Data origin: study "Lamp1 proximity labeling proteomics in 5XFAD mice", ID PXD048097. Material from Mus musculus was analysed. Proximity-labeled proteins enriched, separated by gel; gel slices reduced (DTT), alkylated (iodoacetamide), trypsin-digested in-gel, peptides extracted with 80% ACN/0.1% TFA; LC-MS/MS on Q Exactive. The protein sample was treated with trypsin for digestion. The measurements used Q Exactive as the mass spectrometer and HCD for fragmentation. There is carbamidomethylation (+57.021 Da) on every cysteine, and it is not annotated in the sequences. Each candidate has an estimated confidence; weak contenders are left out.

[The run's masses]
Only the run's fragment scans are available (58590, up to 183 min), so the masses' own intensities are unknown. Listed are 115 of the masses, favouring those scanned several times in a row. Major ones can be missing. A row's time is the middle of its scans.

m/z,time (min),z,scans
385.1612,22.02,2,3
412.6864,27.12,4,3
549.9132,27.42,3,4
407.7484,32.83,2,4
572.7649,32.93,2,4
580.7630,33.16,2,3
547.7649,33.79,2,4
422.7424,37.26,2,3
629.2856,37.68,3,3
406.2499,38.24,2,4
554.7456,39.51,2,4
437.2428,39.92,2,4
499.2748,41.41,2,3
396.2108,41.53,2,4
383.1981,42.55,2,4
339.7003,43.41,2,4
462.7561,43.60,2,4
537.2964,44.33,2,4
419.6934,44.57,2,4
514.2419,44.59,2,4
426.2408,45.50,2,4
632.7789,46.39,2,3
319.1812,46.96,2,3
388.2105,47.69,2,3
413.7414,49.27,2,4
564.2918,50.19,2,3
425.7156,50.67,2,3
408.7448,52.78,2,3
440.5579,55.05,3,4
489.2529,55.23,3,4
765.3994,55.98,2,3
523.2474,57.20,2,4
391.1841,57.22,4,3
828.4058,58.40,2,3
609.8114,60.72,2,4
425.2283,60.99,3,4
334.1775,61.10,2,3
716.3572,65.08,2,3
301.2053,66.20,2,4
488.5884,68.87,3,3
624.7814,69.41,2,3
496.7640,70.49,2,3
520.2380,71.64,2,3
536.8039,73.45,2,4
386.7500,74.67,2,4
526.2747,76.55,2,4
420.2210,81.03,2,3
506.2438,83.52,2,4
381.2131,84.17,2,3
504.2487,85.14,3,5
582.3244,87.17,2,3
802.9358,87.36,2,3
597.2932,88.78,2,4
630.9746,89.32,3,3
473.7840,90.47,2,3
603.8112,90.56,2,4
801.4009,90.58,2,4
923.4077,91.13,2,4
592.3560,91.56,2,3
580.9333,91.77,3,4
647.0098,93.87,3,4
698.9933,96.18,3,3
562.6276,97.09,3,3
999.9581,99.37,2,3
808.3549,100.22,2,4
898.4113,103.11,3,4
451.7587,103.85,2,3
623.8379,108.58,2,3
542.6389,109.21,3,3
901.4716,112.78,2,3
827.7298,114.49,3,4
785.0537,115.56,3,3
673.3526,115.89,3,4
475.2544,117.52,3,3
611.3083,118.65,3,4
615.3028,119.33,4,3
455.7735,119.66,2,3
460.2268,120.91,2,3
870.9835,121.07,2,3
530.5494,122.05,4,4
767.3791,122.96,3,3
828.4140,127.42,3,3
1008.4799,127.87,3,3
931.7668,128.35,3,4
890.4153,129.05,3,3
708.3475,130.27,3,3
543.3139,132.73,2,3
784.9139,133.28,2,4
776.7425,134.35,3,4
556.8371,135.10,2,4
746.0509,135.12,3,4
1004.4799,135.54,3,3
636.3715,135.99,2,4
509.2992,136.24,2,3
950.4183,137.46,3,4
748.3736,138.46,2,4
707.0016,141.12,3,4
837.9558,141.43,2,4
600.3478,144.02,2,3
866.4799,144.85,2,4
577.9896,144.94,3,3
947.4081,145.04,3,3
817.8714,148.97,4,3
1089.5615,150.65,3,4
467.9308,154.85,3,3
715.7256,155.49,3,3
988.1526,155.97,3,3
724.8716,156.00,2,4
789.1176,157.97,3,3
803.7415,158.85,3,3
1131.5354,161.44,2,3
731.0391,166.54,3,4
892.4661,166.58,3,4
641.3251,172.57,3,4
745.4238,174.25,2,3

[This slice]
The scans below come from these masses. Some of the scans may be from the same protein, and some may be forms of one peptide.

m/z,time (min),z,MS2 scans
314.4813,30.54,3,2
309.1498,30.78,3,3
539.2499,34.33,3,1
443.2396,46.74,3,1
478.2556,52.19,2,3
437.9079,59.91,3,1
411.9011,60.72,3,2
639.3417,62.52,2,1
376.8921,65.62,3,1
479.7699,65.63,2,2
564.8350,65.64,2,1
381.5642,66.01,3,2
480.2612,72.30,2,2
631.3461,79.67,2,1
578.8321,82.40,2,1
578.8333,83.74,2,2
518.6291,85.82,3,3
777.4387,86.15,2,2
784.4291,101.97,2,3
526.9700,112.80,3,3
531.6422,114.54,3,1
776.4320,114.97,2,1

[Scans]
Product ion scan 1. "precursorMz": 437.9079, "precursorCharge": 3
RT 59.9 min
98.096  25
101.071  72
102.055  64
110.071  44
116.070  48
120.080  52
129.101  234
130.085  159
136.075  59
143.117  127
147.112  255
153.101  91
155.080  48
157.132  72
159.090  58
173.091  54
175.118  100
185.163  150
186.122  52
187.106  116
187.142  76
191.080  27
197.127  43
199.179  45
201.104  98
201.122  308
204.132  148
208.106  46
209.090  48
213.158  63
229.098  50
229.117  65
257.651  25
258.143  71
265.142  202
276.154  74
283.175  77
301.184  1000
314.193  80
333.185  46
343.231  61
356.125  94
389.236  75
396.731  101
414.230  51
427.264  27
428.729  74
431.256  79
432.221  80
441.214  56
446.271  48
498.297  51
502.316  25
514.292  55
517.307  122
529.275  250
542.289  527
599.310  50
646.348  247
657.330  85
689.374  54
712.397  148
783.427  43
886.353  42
Proposed peptide: unidentified

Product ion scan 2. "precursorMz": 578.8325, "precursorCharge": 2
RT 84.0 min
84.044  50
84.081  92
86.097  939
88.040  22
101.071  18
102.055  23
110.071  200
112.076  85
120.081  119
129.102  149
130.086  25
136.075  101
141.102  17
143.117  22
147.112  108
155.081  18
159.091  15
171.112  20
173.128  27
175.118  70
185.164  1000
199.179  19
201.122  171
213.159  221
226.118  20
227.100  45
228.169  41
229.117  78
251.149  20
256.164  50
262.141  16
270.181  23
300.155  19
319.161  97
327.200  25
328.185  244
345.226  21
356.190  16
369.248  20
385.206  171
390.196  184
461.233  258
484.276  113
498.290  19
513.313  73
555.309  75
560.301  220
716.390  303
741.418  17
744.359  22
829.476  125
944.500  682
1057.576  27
Proposed peptide: VIDIK[+27.9949]VAAGDK - 90%
Marked peaks:
84.081 → imm(K-NH3)
86.097 → imm(L/I)
88.040 → imm(D)
129.102 → y1-H2O
130.086 → y1-NH3
143.117 → int. VA-CO
147.112 → y1
171.112 → int. VA
185.164 → a2
201.122 → int. ID-CO
213.159 → b2
228.169 → int. K[+27.9949]V-CO
229.117 → int. ID
256.164 → int. K[+27.9949]V
262.141 → y2
270.181 → int. IK[+27.9949]
319.161 → y3
327.200 → int. K[+27.9949]VA
328.185 → b3
369.248 → int. IK[+27.9949]V
385.206 → int. DIK[+27.9949]
390.196 → y4
461.233 → y5
484.276 → int. DIK[+27.9949]V
498.290 → int. IDIK[+27.9949]
560.301 → y6
716.390 → y7
829.476 → y8
944.500 → y9
1057.576 → y10

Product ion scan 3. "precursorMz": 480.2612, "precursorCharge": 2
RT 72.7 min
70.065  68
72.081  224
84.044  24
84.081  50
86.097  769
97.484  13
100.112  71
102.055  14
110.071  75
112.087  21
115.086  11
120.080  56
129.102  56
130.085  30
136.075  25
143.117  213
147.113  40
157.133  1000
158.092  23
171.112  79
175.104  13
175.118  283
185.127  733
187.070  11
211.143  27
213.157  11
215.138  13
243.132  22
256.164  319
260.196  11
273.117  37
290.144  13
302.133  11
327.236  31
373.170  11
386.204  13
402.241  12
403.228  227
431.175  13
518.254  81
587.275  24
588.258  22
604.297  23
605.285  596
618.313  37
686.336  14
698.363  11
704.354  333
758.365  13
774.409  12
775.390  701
Proposed peptide: ALAVSDLN[+0.9840]R - 99%
Marked peaks:
72.081 → imm(V)
86.097 → imm(L/I)
112.087 → imm(R-NH3)
143.117 → int. AV-CO
157.133 → a2
158.092 → y1-NH3
171.112 → int. AV
175.118 → y1
185.127 → b2
256.164 → b3
273.117 → y2-NH3
290.144 → y2
302.133 → int. VSD
373.170 → int. AVSD
386.204 → y3-NH3
403.228 → y3
431.175 → int. SDLN[+0.9840]
518.254 → y4
587.275 → y5-H2O
588.258 → y5-NH3
605.285 → y5
704.354 → y6
758.365 → y7-NH3
775.390 → y7

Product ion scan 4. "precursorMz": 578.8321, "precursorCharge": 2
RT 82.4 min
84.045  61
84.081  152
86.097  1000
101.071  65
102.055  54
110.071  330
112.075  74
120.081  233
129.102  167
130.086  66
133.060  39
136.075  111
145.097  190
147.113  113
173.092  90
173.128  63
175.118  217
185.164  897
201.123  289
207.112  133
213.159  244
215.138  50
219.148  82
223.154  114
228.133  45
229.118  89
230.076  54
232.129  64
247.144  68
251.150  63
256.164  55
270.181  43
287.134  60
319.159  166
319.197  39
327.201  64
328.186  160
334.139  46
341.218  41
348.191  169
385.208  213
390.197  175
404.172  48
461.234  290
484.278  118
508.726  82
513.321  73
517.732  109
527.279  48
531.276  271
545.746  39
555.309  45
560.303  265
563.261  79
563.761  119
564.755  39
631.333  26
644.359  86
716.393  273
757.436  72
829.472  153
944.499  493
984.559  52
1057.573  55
Same precursor as scan 2, but 2 min earlier. Recurring here: scan 2's y3, y4, y5, y6, y7, y8, y9 and y10.
Proposed peptide: VIDIK[+27.9949]VAAGDK - 90%
Marked peaks:
84.081 → imm(K-NH3)
86.097 → imm(L/I)
129.102 → y1-H2O
130.086 → y1-NH3
147.113 → y1
185.164 → a2
201.123 → int. ID-CO
213.159 → b2
229.118 → int. ID
256.164 → int. K[+27.9949]V
270.181 → int. IK[+27.9949]
319.159 → y3
327.201 → int. K[+27.9949]VA
328.186 → b3
385.208 → int. DIK[+27.9949]
390.197 → y4
461.234 → y5
484.278 → int. DIK[+27.9949]V
560.303 → y6
716.393 → y7
829.472 → y8
944.499 → y9
1057.573 → y10

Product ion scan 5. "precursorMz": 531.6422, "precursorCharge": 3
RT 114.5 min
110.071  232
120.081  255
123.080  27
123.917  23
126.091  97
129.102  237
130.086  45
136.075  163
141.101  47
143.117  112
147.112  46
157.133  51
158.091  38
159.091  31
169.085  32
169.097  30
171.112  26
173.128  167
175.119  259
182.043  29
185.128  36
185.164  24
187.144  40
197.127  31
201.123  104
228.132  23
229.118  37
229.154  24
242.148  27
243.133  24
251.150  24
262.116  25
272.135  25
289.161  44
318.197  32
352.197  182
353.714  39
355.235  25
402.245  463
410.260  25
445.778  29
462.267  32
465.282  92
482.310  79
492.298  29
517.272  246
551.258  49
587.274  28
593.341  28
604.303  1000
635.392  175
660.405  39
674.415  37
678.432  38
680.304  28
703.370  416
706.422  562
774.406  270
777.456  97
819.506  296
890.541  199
Proposed peptide: TLHIK[+42.0106]ALAVSDLNR - 90%
Marked peaks:
110.071 → imm(H)
126.091 → imm(K(ac)-NH3)
143.117 → imm(K(ac))
157.133 → int. AL-CO
158.091 → y1-NH3
171.112 → int. AV
175.119 → y1
185.128 → int. AL
187.144 → a2
197.127 → b2-H2O
201.123 → int. DL-CO
228.132 → int. LN
229.118 → int. DL
242.148 → int. K[+42.0106]A
251.150 → int. LH
272.135 → y2-NH3
289.161 → y2
318.197 → b5²⁺
352.197 → b3
353.714 → b6²⁺
355.235 → int. IK[+42.0106]A
402.245 → y3
410.260 → b7²⁺
445.778 → b8²⁺
465.282 → b4
517.272 → y4
587.274 → y5-NH3
604.303 → y5
635.392 → b5
678.432 → a6
703.370 → y6
706.422 → b6
774.406 → y7
819.506 → b7
890.541 → b8

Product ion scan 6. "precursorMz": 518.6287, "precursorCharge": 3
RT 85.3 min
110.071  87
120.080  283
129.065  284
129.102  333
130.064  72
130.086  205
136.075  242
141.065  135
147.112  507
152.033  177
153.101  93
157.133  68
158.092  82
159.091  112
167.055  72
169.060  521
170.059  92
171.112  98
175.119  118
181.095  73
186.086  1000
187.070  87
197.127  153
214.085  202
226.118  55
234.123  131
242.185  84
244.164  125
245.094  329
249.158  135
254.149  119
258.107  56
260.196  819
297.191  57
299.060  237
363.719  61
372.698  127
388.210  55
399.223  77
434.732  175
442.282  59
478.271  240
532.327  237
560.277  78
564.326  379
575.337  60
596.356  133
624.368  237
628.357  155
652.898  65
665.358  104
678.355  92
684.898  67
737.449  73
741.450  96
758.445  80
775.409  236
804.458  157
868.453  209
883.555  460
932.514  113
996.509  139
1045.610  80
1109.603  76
Proposed peptide: GQIGAPM[+15.9949]PGK[+14.0157]VIDIK - 30% or GQIGAPM[+15.9949]PGKVID[+14.0157]IK - 5%
The doubt is over which residue is modified.
Marked peaks (top candidate):
129.102 → y1-H2O
130.086 → y1-NH3
147.112 → y1
158.092 → a2
169.060 → b2-NH3
186.086 → b2
226.118 → int. GAP
242.185 → y2-H2O
260.196 → y2
297.191 → int. PGK[+14.0157]
442.282 → y8²⁺
532.327 → y10-CH4SO²⁺
564.326 → y10²⁺
596.356 → y12-CH4SO²⁺
624.368 → int. PGK[+14.0157]VID
628.357 → y12²⁺
652.898 → y13-CH4SO²⁺
684.898 → y13²⁺
883.555 → y8

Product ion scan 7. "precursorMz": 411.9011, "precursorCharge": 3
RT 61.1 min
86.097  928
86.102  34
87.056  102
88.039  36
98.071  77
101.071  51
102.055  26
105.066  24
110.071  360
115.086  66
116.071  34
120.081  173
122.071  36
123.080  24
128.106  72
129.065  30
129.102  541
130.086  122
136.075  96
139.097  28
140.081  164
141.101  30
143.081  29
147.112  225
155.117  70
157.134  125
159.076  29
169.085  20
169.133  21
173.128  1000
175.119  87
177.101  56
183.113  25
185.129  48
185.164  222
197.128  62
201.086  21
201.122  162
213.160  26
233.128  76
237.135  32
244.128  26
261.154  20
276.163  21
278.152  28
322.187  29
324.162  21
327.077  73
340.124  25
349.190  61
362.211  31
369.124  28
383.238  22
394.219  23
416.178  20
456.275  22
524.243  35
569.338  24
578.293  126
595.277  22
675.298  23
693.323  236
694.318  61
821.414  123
Proposed peptide: SILVKDTQAMK - 99%
Marked peaks:
86.097 → imm(L/I)
88.039 → imm(D)
101.071 → imm(Q)
129.102 → y1-H2O
130.086 → y1-NH3
147.112 → y1
173.128 → a2
183.113 → b2-H2O
185.164 → int. LV-CO
201.122 → b2
213.160 → int. LV
244.128 → int. KD
278.152 → y2
349.190 → y3
416.178 → int. DTQA
578.293 → y5
693.323 → y6
821.414 → y7

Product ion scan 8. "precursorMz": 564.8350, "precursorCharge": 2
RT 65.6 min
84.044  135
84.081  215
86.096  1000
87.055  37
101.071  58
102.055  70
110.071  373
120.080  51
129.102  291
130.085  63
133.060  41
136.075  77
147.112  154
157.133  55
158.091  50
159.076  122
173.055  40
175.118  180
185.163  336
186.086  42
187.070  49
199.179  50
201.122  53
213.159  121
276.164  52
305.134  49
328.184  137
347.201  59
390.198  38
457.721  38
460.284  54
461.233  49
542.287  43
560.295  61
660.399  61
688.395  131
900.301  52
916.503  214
Relative to scan 4, this peptide measures about 27.99 Da lighter. Recurring here: that scan's b2, b3, y1, y4, y5 and y6. Moved by the same mass: scan 4's y7 to 688.395, y9 to 916.503.
Proposed peptide: VIDIKVAAGDK - 99%
Marked peaks:
84.081 → imm(K-NH3)
86.096 → imm(L/I)
129.102 → y1-H2O
130.085 → y1-NH3
147.112 → y1
173.055 → int. GD
185.163 → a2
213.159 → b2
328.184 → b3
390.198 → y4
461.233 → y5
542.287 → y6-H2O
560.295 → y6
688.395 → y7
916.503 → y9

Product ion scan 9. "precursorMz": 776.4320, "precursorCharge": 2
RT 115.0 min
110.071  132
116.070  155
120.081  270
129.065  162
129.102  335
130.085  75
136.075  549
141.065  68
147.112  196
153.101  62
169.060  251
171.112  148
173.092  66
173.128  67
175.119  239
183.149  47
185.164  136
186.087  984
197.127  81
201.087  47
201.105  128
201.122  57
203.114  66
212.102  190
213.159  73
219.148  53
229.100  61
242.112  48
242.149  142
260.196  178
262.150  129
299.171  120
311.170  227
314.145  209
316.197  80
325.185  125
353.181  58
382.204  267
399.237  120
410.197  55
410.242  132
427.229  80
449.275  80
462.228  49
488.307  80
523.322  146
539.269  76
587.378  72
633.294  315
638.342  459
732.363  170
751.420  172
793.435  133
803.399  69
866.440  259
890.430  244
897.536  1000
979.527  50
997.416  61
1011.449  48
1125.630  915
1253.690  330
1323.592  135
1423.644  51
Proposed peptide: GQIGAPMPGK[+27.9949]VIDIK - 90%
Marked peaks:
129.102 → y1-H2O
130.085 → y1-NH3
147.112 → y1
169.060 → b2-NH3
186.087 → b2
242.149 → int. IGA
260.196 → y2
299.171 → b3
311.170 → int. PGK[+27.9949]
399.237 → a5
410.197 → b5-NH3
410.242 → int. PGK[+27.9949]V
427.229 → b5
449.275 → y8²⁺
488.307 → y4
523.322 → int. PGK[+27.9949]VI
587.378 → y5
897.536 → y8
1125.630 → y10
1253.690 → y12

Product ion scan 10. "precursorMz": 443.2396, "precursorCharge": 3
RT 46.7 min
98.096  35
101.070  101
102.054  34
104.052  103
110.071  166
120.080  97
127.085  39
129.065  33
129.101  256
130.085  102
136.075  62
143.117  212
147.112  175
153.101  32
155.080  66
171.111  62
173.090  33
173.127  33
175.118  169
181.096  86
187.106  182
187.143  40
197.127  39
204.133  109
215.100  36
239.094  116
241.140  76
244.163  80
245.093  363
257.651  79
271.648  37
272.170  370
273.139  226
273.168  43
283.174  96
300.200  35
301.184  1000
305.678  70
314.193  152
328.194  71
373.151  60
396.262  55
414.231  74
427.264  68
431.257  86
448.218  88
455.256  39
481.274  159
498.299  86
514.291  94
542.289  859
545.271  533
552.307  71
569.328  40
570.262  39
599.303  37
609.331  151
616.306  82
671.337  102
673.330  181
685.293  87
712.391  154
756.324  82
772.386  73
Proposed peptide: DVK[+14.0157]GQIGAPM[+15.9949]PGK - 85%
Marked peaks:
101.070 → imm(Q)
104.052 → imm(M)
127.085 → int. PG-CO
129.065 → int. GA
129.101 → y1-H2O
130.085 → y1-NH3
143.117 → int. IG-CO
147.112 → y1
155.080 → int. PG
171.111 → int. IG
187.106 → a2
204.133 → y2
215.100 → b2
241.140 → y5-CH4SO²⁺
245.093 → int. PM[+15.9949]
271.648 → b5²⁺
273.139 → y5²⁺
283.174 → y3-H2O
301.184 → y3
328.194 → int. K[+14.0157]GQ
373.151 → int. GAPM[+15.9949]
414.231 → b4
427.264 → int. VK[+14.0157]GQ
448.218 → y4
481.274 → y5-CH4SO
514.291 → a5
542.289 → b5
545.271 → y5
552.307 → y6-CH4SO
609.331 → y7-CH4SO
616.306 → y6
673.330 → y7
712.391 → b7

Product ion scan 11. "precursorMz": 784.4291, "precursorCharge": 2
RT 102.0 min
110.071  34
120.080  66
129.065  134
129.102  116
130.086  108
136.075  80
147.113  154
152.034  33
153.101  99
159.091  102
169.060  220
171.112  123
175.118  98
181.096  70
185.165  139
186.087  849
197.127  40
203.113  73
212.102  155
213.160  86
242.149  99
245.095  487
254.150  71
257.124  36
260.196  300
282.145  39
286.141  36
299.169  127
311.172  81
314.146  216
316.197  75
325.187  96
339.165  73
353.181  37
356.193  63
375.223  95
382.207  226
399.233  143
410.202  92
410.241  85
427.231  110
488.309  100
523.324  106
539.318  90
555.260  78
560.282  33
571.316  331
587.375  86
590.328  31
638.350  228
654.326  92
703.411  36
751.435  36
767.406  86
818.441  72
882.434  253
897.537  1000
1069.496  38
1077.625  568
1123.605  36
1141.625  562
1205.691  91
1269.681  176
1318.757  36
Against scan 9, this peptide measures about 15.99 Da heavier. Recurring here: scan 9's b2, b3, b5, y1, y2, y4, y5 and y8. Shifted by that mass: that scan's y10 to 1141.625, y12 to 1269.681.
Proposed peptide: GQIGAPM[+15.9949]PGK[+27.9949]VIDIK - 90%
Marked peaks:
129.065 → int. GA
129.102 → y1-H2O
130.086 → y1-NH3
147.113 → y1
169.060 → b2-NH3
171.112 → int. IG
185.165 → int. VI-CO
186.087 → b2
213.160 → int. VI
242.149 → int. QI
245.095 → int. PM[+15.9949]
260.196 → y2
282.145 → b3-NH3
299.169 → b3
311.172 → int. PGK[+27.9949]
339.165 → b4-NH3
356.193 → b4
375.223 → y3
399.233 → a5
410.202 → b5-NH3
410.241 → int. PGK[+27.9949]V
427.231 → b5
488.309 → y4
523.324 → int. PGK[+27.9949]VI
539.318 → y10-CH4SO²⁺
555.260 → int. PM[+15.9949]PGK[+27.9949]
571.316 → y10²⁺
587.375 → y5
638.350 → int. PGK[+27.9949]VID
654.326 → int. PM[+15.9949]PGK[+27.9949]V
897.537 → y8
1077.625 → y10-CH4SO
1123.605 → y10-H2O
1141.625 → y10
1205.691 → y12-CH4SO
1269.681 → y12

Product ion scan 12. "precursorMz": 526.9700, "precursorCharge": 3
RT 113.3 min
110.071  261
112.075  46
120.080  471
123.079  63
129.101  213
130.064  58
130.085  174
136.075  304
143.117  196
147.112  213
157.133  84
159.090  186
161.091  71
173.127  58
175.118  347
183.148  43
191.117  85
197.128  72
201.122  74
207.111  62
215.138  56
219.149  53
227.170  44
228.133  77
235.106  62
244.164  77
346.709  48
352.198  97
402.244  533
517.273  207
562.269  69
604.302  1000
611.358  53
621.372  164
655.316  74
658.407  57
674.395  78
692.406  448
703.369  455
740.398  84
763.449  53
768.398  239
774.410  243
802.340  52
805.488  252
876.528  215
Relative to scan 5, this peptide measures about 14.02 Da lighter. Shared peaks include that scan's b3, y1, y3, y4, y5, y6 and y7. Moved by the same mass, divided by the ion's charge: scan 5's b5 to 621.372, b6 to 692.406, b6²⁺ to 346.709, b7 to 805.488, b8 to 876.528.
Proposed peptide: TLHIK[+27.9949]ALAVSDLNR - 90%
Marked peaks:
110.071 → imm(H)
175.118 → y1
197.128 → b2-H2O
215.138 → b2
228.133 → int. K[+27.9949]A
346.709 → b6²⁺
352.198 → b3
402.244 → y3
517.273 → y4
604.302 → y5
621.372 → b5
674.395 → b6-H2O
692.406 → b6
703.369 → y6
774.410 → y7
805.488 → b7
876.528 → b8

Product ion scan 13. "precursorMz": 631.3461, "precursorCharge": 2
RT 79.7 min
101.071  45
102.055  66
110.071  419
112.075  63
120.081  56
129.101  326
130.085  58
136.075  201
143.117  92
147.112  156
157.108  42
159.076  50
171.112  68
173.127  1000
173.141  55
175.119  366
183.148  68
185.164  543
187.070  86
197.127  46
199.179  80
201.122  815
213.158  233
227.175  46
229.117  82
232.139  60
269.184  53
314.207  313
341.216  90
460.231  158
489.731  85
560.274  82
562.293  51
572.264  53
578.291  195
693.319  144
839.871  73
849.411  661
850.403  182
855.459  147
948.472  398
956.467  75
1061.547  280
Against scan 7, the neutral mass is about 28.00 Da heavier. Recurring here: that scan's b2, y1, y5 and y6. Shifted by that mass: that scan's y7 to 849.411.
Proposed peptide: SILVK[+27.9949]DTQAMK - 90%
Marked peaks:
101.071 → imm(Q)
129.101 → y1-H2O
130.085 → y1-NH3
147.112 → y1
173.127 → a2
185.164 → int. LV-CO
199.179 → int. IL-CO
201.122 → b2
213.158 → int. LV
227.175 → int. IL
314.207 → b3
560.274 → y5-H2O
578.291 → y5
693.319 → y6
849.411 → y7
948.472 → y8
1061.547 → y9

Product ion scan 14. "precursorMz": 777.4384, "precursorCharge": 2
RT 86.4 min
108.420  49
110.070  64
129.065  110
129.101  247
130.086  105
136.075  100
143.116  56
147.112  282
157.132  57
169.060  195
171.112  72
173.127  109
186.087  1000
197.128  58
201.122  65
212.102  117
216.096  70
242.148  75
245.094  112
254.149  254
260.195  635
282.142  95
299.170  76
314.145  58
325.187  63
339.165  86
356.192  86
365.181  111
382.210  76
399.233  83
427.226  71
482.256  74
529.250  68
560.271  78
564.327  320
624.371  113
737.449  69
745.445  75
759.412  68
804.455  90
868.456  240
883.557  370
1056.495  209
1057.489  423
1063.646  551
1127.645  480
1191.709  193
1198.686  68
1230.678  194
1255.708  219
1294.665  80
Compared with scan 11, the neutral mass is about 13.98 Da lighter. Recurring here: that scan's b2, b3, b4, b5, y1 and y2. Moved by the same mass, divided by the ion's charge: that scan's y8 to 883.557, y10 to 1127.645, y10²⁺ to 564.327, y12 to 1255.708.
Proposed peptide: GQIGAPM[+15.9949]PGK[+14.0157]VIDIK - 70% or GQIGAPM[+15.9949]PGKVID[+14.0157]IK - 15%
The doubt is over which residue is modified.
Marked peaks (top candidate):
129.065 → int. GA
129.101 → y1-H2O
130.086 → y1-NH3
143.116 → int. IG-CO
147.112 → y1
169.060 → b2-NH3
171.112 → int. IG
186.087 → b2
242.148 → int. QI
245.094 → int. PM[+15.9949]
260.195 → y2
282.142 → b3-NH3
299.170 → b3
339.165 → b4-NH3
356.192 → b4
399.233 → a5
427.226 → b5
564.327 → y10²⁺
624.371 → int. PGK[+14.0157]VID
883.557 → y8
1063.646 → y10-CH4SO
1127.645 → y10
1191.709 → y12-CH4SO
1198.686 → y11
1230.678 → b13-CH4SO
1255.708 → y12
1294.665 → b13

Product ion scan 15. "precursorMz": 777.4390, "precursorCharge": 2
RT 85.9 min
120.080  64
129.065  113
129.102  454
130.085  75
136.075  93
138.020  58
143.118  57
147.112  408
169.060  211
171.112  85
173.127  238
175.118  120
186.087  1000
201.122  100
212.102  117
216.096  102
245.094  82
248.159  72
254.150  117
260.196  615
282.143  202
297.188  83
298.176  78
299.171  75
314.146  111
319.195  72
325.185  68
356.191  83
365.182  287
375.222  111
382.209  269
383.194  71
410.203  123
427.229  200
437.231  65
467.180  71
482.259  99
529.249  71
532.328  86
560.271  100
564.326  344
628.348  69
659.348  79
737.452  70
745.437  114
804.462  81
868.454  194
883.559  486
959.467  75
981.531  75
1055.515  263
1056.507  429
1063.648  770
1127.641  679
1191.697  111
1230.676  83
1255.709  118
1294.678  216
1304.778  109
Relative to scan 11, this peptide measures about 13.98 Da lighter. The peaks in common include scan 11's b2, b3, b4, b5, y1, y2 and y3. Moved by the same mass, divided by the ion's charge: scan 11's y8 to 883.559, y10 to 1127.641, y10²⁺ to 564.326, y12 to 1255.709.
Proposed peptide: GQIGAPM[+15.9949]PGK[+14.0157]VIDIK - 80%
Marked peaks:
129.065 → int. GA
129.102 → y1-H2O
130.085 → y1-NH3
143.118 → int. IG-CO
147.112 → y1
169.060 → b2-NH3
171.112 → int. IG
186.087 → b2
245.094 → int. PM[+15.9949]
260.196 → y2
282.143 → b3-NH3
299.171 → b3
356.191 → b4
375.222 → y3
410.203 → b5-NH3
427.229 → b5
532.328 → y10-CH4SO²⁺
564.326 → y10²⁺
745.437 → precursor-CH4SO²⁺
883.559 → y8
1063.648 → y10-CH4SO
1127.641 → y10
1191.697 → y12-CH4SO
1230.676 → b13-CH4SO
1255.709 → y12
1294.678 → b13

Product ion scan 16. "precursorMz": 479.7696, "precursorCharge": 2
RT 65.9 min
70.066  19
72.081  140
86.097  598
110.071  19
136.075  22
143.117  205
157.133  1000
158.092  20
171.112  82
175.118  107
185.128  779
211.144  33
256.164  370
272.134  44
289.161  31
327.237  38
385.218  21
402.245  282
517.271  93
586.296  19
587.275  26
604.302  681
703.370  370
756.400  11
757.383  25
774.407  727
Relative to scan 3, the neutral mass is about 0.98 Da lighter. The peaks in common include that scan's b2, b3 and y1. Shifted by that mass: scan 3's y2 to 289.161, y3 to 402.245, y4 to 517.271, y5 to 604.302, y6 to 703.370.
Proposed peptide: ALAVSDLNR - 99%
Marked peaks:
72.081 → imm(V)
86.097 → imm(L/I)
143.117 → int. AV-CO
157.133 → a2
158.092 → y1-NH3
171.112 → int. AV
175.118 → y1
185.128 → b2
256.164 → b3
272.134 → y2-NH3
289.161 → y2
385.218 → y3-NH3
402.245 → y3
517.271 → y4
586.296 → y5-H2O
587.275 → y5-NH3
604.302 → y5
703.370 → y6
756.400 → y7-H2O
757.383 → y7-NH3
774.407 → y7

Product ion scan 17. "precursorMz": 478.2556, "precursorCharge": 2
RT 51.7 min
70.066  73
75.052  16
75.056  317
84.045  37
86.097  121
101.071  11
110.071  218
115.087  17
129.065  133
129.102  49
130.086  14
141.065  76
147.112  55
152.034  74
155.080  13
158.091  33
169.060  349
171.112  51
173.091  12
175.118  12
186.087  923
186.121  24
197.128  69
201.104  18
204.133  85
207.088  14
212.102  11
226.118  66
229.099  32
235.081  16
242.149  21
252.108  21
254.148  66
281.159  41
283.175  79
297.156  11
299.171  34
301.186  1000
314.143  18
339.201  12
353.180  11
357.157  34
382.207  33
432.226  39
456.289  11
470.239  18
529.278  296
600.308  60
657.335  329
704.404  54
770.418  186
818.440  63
Compared with scan 9, the neutral mass is about 596.35 Da lighter. Recurring here: scan 9's b2, b3 and y1. Shifted by that mass: scan 9's y8 to 301.186 (y3 here), y10 to 529.278 (y5 here), y12 to 657.335 (y7 here).
Proposed peptide: GQIGAPMPGK - 99%
Marked peaks:
70.066 → imm(P)
84.045 → imm(Q-NH3)
86.097 → imm(L/I)
101.071 → imm(Q)
129.065 → int. GA
129.102 → y1-H2O
130.086 → y1-NH3
147.112 → y1
155.080 → int. PG
158.091 → a2
169.060 → b2-NH3
171.112 → int. IG
186.087 → b2
186.121 → y2-H2O
201.104 → int. PM-CO
204.133 → y2
226.118 → int. GAP
229.099 → int. PM
242.149 → int. QI
281.159 → b3-H2O
283.175 → y3-H2O
299.171 → b3
301.186 → y3
339.201 → int. IGAP
357.157 → int. GAPM
432.226 → y4
529.278 → y5
600.308 → y6
657.335 → y7
770.418 → y8

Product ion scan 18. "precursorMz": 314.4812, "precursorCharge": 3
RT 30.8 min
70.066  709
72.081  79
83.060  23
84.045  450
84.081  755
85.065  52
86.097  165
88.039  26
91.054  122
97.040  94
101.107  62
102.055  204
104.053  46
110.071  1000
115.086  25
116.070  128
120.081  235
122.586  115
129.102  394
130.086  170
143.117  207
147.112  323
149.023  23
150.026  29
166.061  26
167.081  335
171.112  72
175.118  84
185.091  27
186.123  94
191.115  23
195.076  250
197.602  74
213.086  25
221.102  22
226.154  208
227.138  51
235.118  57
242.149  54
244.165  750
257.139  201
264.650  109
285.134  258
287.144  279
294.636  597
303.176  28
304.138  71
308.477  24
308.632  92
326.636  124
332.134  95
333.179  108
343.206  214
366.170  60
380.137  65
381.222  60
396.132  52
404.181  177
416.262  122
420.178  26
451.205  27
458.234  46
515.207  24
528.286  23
Proposed peptide: EM[+15.9949]HFHPK - 99%
Marked peaks:
70.066 → imm(P)
84.045 → imm(E-H2O)
84.081 → imm(K-NH3)
101.107 → imm(K)
102.055 → a1
104.053 → imm(M)
110.071 → imm(H)
120.081 → imm(F)
122.586 → y2²⁺
129.102 → y1-H2O
130.086 → y1-NH3
147.112 → y1
191.115 → y3²⁺
213.086 → b2-CH4SO
226.154 → y2-H2O
227.138 → y2-NH3
244.165 → y2
264.650 → y4²⁺
308.477 → precursor-H2O³⁺
333.179 → y5²⁺
381.222 → y3
396.132 → b3-H2O
528.286 → y4

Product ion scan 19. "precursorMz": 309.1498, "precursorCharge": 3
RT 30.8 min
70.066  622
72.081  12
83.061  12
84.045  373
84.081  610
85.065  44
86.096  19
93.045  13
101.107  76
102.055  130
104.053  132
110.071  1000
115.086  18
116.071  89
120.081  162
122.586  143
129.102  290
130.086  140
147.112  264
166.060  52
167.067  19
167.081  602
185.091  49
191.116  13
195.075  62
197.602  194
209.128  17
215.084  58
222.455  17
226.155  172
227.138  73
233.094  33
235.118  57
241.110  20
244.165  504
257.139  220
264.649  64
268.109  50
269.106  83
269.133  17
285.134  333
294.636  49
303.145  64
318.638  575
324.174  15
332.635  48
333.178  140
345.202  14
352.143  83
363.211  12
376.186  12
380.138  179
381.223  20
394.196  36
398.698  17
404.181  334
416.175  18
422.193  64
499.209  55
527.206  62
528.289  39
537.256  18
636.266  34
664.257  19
Relative to scan 18, the neutral mass is about 15.99 Da lighter. Shared peaks include that scan's y1, y2, y2²⁺, y3, y3²⁺, y4, y4²⁺ and y5²⁺.
Proposed peptide: EMHFHPK - 99%
Marked peaks:
70.066 → imm(P)
84.045 → imm(E-H2O)
84.081 → imm(K-NH3)
101.107 → imm(K)
102.055 → a1
104.053 → imm(M)
110.071 → imm(H)
120.081 → imm(F)
122.586 → y2²⁺
129.102 → y1-H2O
130.086 → y1-NH3
147.112 → y1
191.116 → y3²⁺
222.455 → y5³⁺
226.155 → y2-H2O
227.138 → y2-NH3
233.094 → a2
235.118 → int. HP
241.110 → int. MH-CO
244.165 → y2
257.139 → int. HF-CO
264.649 → y4²⁺
269.106 → int. MH
285.134 → int. HF
303.145 → precursor-H2O³⁺
332.635 → b5-H2O²⁺
333.178 → y5²⁺
363.211 → y3-H2O
380.138 → b3-H2O
381.223 → y3
398.698 → y6²⁺
416.175 → int. MHF
422.193 → int. HFH
527.206 → b4-H2O
528.289 → y4
664.257 → b5-H2O

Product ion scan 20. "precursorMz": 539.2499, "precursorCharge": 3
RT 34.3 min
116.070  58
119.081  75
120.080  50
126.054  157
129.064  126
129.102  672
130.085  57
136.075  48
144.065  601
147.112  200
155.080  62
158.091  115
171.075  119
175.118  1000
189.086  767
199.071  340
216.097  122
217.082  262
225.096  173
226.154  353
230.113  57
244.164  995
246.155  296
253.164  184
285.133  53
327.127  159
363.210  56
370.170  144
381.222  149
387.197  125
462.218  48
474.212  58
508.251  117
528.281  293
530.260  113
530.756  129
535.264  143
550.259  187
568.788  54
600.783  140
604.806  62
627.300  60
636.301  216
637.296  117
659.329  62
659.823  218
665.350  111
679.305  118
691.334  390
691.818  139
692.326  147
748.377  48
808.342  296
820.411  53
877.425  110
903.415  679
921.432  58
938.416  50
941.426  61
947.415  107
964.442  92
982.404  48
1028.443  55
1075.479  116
Against scan 18, the neutral mass is about 674.31 Da heavier. Recurring here: scan 18's y1, y2 and y3.
Proposed peptide: DTQAMKEM[+15.9949]HFHPK - 99%
Marked peaks:
120.080 → imm(F)
129.102 → y1-H2O
130.085 → y1-NH3
147.112 → y1
189.086 → a2
199.071 → b2-H2O
217.082 → b2
226.154 → y2-H2O
244.164 → y2
327.127 → b3-H2O
363.210 → y3-H2O
381.222 → y3
535.264 → y8²⁺
568.788 → y9-CH4SO²⁺
600.783 → y9²⁺
627.300 → y10-H2O²⁺
636.301 → y10²⁺
665.350 → y5
691.818 → y11-NH3²⁺
692.326 → y11-NH3²⁺ 13C
877.425 → y7-CH4SO
941.426 → y7

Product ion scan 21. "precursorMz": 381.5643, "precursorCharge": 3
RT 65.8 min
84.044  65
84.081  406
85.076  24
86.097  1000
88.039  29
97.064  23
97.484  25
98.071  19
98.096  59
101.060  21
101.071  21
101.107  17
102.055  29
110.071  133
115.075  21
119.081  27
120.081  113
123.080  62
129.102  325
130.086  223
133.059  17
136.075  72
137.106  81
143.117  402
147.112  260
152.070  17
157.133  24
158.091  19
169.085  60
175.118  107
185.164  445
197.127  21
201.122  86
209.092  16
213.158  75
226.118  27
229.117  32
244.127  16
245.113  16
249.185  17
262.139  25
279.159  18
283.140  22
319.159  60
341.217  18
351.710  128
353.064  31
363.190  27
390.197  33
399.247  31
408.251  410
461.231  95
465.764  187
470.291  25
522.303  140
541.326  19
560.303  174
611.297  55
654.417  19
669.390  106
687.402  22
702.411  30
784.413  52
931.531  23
Against scan 8, this peptide measures about 14.02 Da heavier. The peaks in common include that scan's b2, y1, y4, y5 and y6. Shifted by that mass: that scan's y7 to 702.411.
Proposed peptide: VIDIK[+14.0157]VAAGDK - 90%
Marked peaks:
84.081 → imm(K-NH3)
86.097 → imm(L/I)
88.039 → imm(D)
101.107 → imm(K)
129.102 → y1-H2O
130.086 → y1-NH3
147.112 → y1
185.164 → a2
201.122 → int. ID-CO
213.158 → b2
229.117 → int. ID
244.127 → y2-H2O
245.113 → y2-NH3
262.139 → y2
319.159 → y3
351.710 → y7²⁺
390.197 → y4
399.247 → y8-H2O²⁺
408.251 → y8²⁺
461.231 → y5
465.764 → y9²⁺
522.303 → y10²⁺
560.303 → y6
702.411 → y7

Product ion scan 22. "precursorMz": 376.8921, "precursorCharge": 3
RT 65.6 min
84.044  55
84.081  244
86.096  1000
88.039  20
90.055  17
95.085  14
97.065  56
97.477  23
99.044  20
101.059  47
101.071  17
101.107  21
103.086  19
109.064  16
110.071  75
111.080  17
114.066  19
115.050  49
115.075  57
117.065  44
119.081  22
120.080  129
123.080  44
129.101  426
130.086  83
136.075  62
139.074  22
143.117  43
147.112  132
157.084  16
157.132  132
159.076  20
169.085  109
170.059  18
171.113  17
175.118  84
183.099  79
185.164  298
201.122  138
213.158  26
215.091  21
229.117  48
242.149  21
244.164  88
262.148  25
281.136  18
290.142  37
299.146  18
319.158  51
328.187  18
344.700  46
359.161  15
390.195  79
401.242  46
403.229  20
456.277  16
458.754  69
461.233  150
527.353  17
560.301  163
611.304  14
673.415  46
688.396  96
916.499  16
Same neutral mass as scan 8, in a different charge state and at about the same time. The peaks in common include scan 8's b2, b3, y1, y4, y5, y6, y7 and y9.
Proposed peptide: VIDIKVAAGDK - 99%
Marked peaks:
84.081 → imm(K-NH3)
86.096 → imm(L/I)
88.039 → imm(D)
101.107 → imm(K)
129.101 → y1-H2O
130.086 → y1-NH3
143.117 → int. VA-CO
147.112 → y1
171.113 → int. VA
185.164 → a2
201.122 → int. ID-CO
213.158 → b2
229.117 → int. ID
242.149 → int. VAA
319.158 → y3
328.187 → b3
344.700 → y7²⁺
390.195 → y4
401.242 → y8²⁺
456.277 → int. DIKV
458.754 → y9²⁺
461.233 → y5
560.301 → y6
688.396 → y7
916.499 → y9

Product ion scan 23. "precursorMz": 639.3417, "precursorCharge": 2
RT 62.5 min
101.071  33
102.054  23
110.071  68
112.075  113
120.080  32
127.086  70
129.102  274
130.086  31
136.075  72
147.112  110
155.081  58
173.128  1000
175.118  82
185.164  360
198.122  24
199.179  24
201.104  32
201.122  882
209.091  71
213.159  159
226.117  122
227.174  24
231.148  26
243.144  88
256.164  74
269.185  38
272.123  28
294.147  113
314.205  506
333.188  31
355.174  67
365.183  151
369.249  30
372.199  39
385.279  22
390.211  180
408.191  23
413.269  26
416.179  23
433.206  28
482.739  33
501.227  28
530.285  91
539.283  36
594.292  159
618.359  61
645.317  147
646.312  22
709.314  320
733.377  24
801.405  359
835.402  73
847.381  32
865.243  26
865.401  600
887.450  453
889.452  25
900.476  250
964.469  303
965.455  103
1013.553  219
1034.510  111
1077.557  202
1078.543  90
Relative to scan 13, the neutral mass is about 15.99 Da heavier. Shared peaks include that scan's b2, b3 and y1. Shifted by that mass: scan 13's y5 to 594.292, y6 to 709.314, y7 to 865.401, y8 to 964.469, y9 to 1077.557.
Proposed peptide: SILVK[+27.9949]DTQAM[+15.9949]K - 90%
Marked peaks:
101.071 → imm(Q)
129.102 → y1-H2O
130.086 → y1-NH3
147.112 → y1
173.128 → a2
185.164 → int. LV-CO
199.179 → int. IL-CO
201.122 → b2
213.159 → int. LV
227.174 → int. IL
256.164 → int. VK[+27.9949]
272.123 → int. K[+27.9949]D
294.147 → y2
314.205 → b3
365.183 → y3
369.249 → int. LVK[+27.9949]
385.279 → a4
413.269 → b4
416.179 → int. DTQA
433.206 → y7²⁺
482.739 → y8²⁺
501.227 → int. K[+27.9949]DTQ
539.283 → y9²⁺
594.292 → y5
645.317 → y6-CH4SO
709.314 → y6
801.405 → y7-CH4SO
865.401 → y7
900.476 → y8-CH4SO
964.469 → y8
1013.553 → y9-CH4SO
1077.557 → y9

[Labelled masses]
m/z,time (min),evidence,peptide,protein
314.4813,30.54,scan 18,EM[+15.9949]HFHPK,Pc
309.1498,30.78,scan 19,EMHFHPK,Pc
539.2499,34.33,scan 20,DTQAMKEM[+15.9949]HFHPK,Pc
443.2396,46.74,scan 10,DVK[+14.0157]GQIGAPM[+15.9949]PGK,Pc
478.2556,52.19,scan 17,GQIGAPMPGK,Pc
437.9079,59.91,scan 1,unlabelled,-
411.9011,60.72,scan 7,SILVKDTQAMK,Pc
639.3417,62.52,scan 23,SILVK[+27.9949]DTQAM[+15.9949]K,Pc
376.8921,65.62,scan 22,VIDIKVAAGDK,Pc
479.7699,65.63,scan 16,ALAVSDLNR,Pc
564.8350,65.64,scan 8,VIDIKVAAGDK,Pc
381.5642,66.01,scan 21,VIDIK[+14.0157]VAAGDK,Pc
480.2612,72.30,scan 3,ALAVSDLN[+0.9840]R,Pc
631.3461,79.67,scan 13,SILVK[+27.9949]DTQAMK,Pc
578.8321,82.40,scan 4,VIDIK[+27.9949]VAAGDK,Pc
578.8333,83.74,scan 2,VIDIK[+27.9949]VAAGDK,Pc
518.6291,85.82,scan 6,GQIGAPM[+15.9949]PGK[+14.0157]VIDIK (only a guess),"Pc, if the peptide is right"
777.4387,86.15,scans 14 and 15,GQIGAPM[+15.9949]PGK[+14.0157]VIDIK (uncertain),"Pc, if the peptide is right"
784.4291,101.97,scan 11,GQIGAPM[+15.9949]PGK[+27.9949]VIDIK,Pc
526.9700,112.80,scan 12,TLHIK[+27.9949]ALAVSDLNR,Pc
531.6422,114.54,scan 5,TLHIK[+42.0106]ALAVSDLNR,Pc
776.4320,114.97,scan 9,GQIGAPMPGK[+27.9949]VIDIK,Pc

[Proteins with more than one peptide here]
- Scans 2, 3, 4, 5, 7, 8, 9, 10, 11, 12, 13, 16, 17, 18, 19, 20, 21, 22 and 23: 9 peptides of Pyruvate carboxylase, mitochondrial (Pc, Q05920). These scans cover residues 1057-1070, 1086-1103 and 1107-1130 of its 1178 residues. Scans 6, 14 and 15 may belong here too.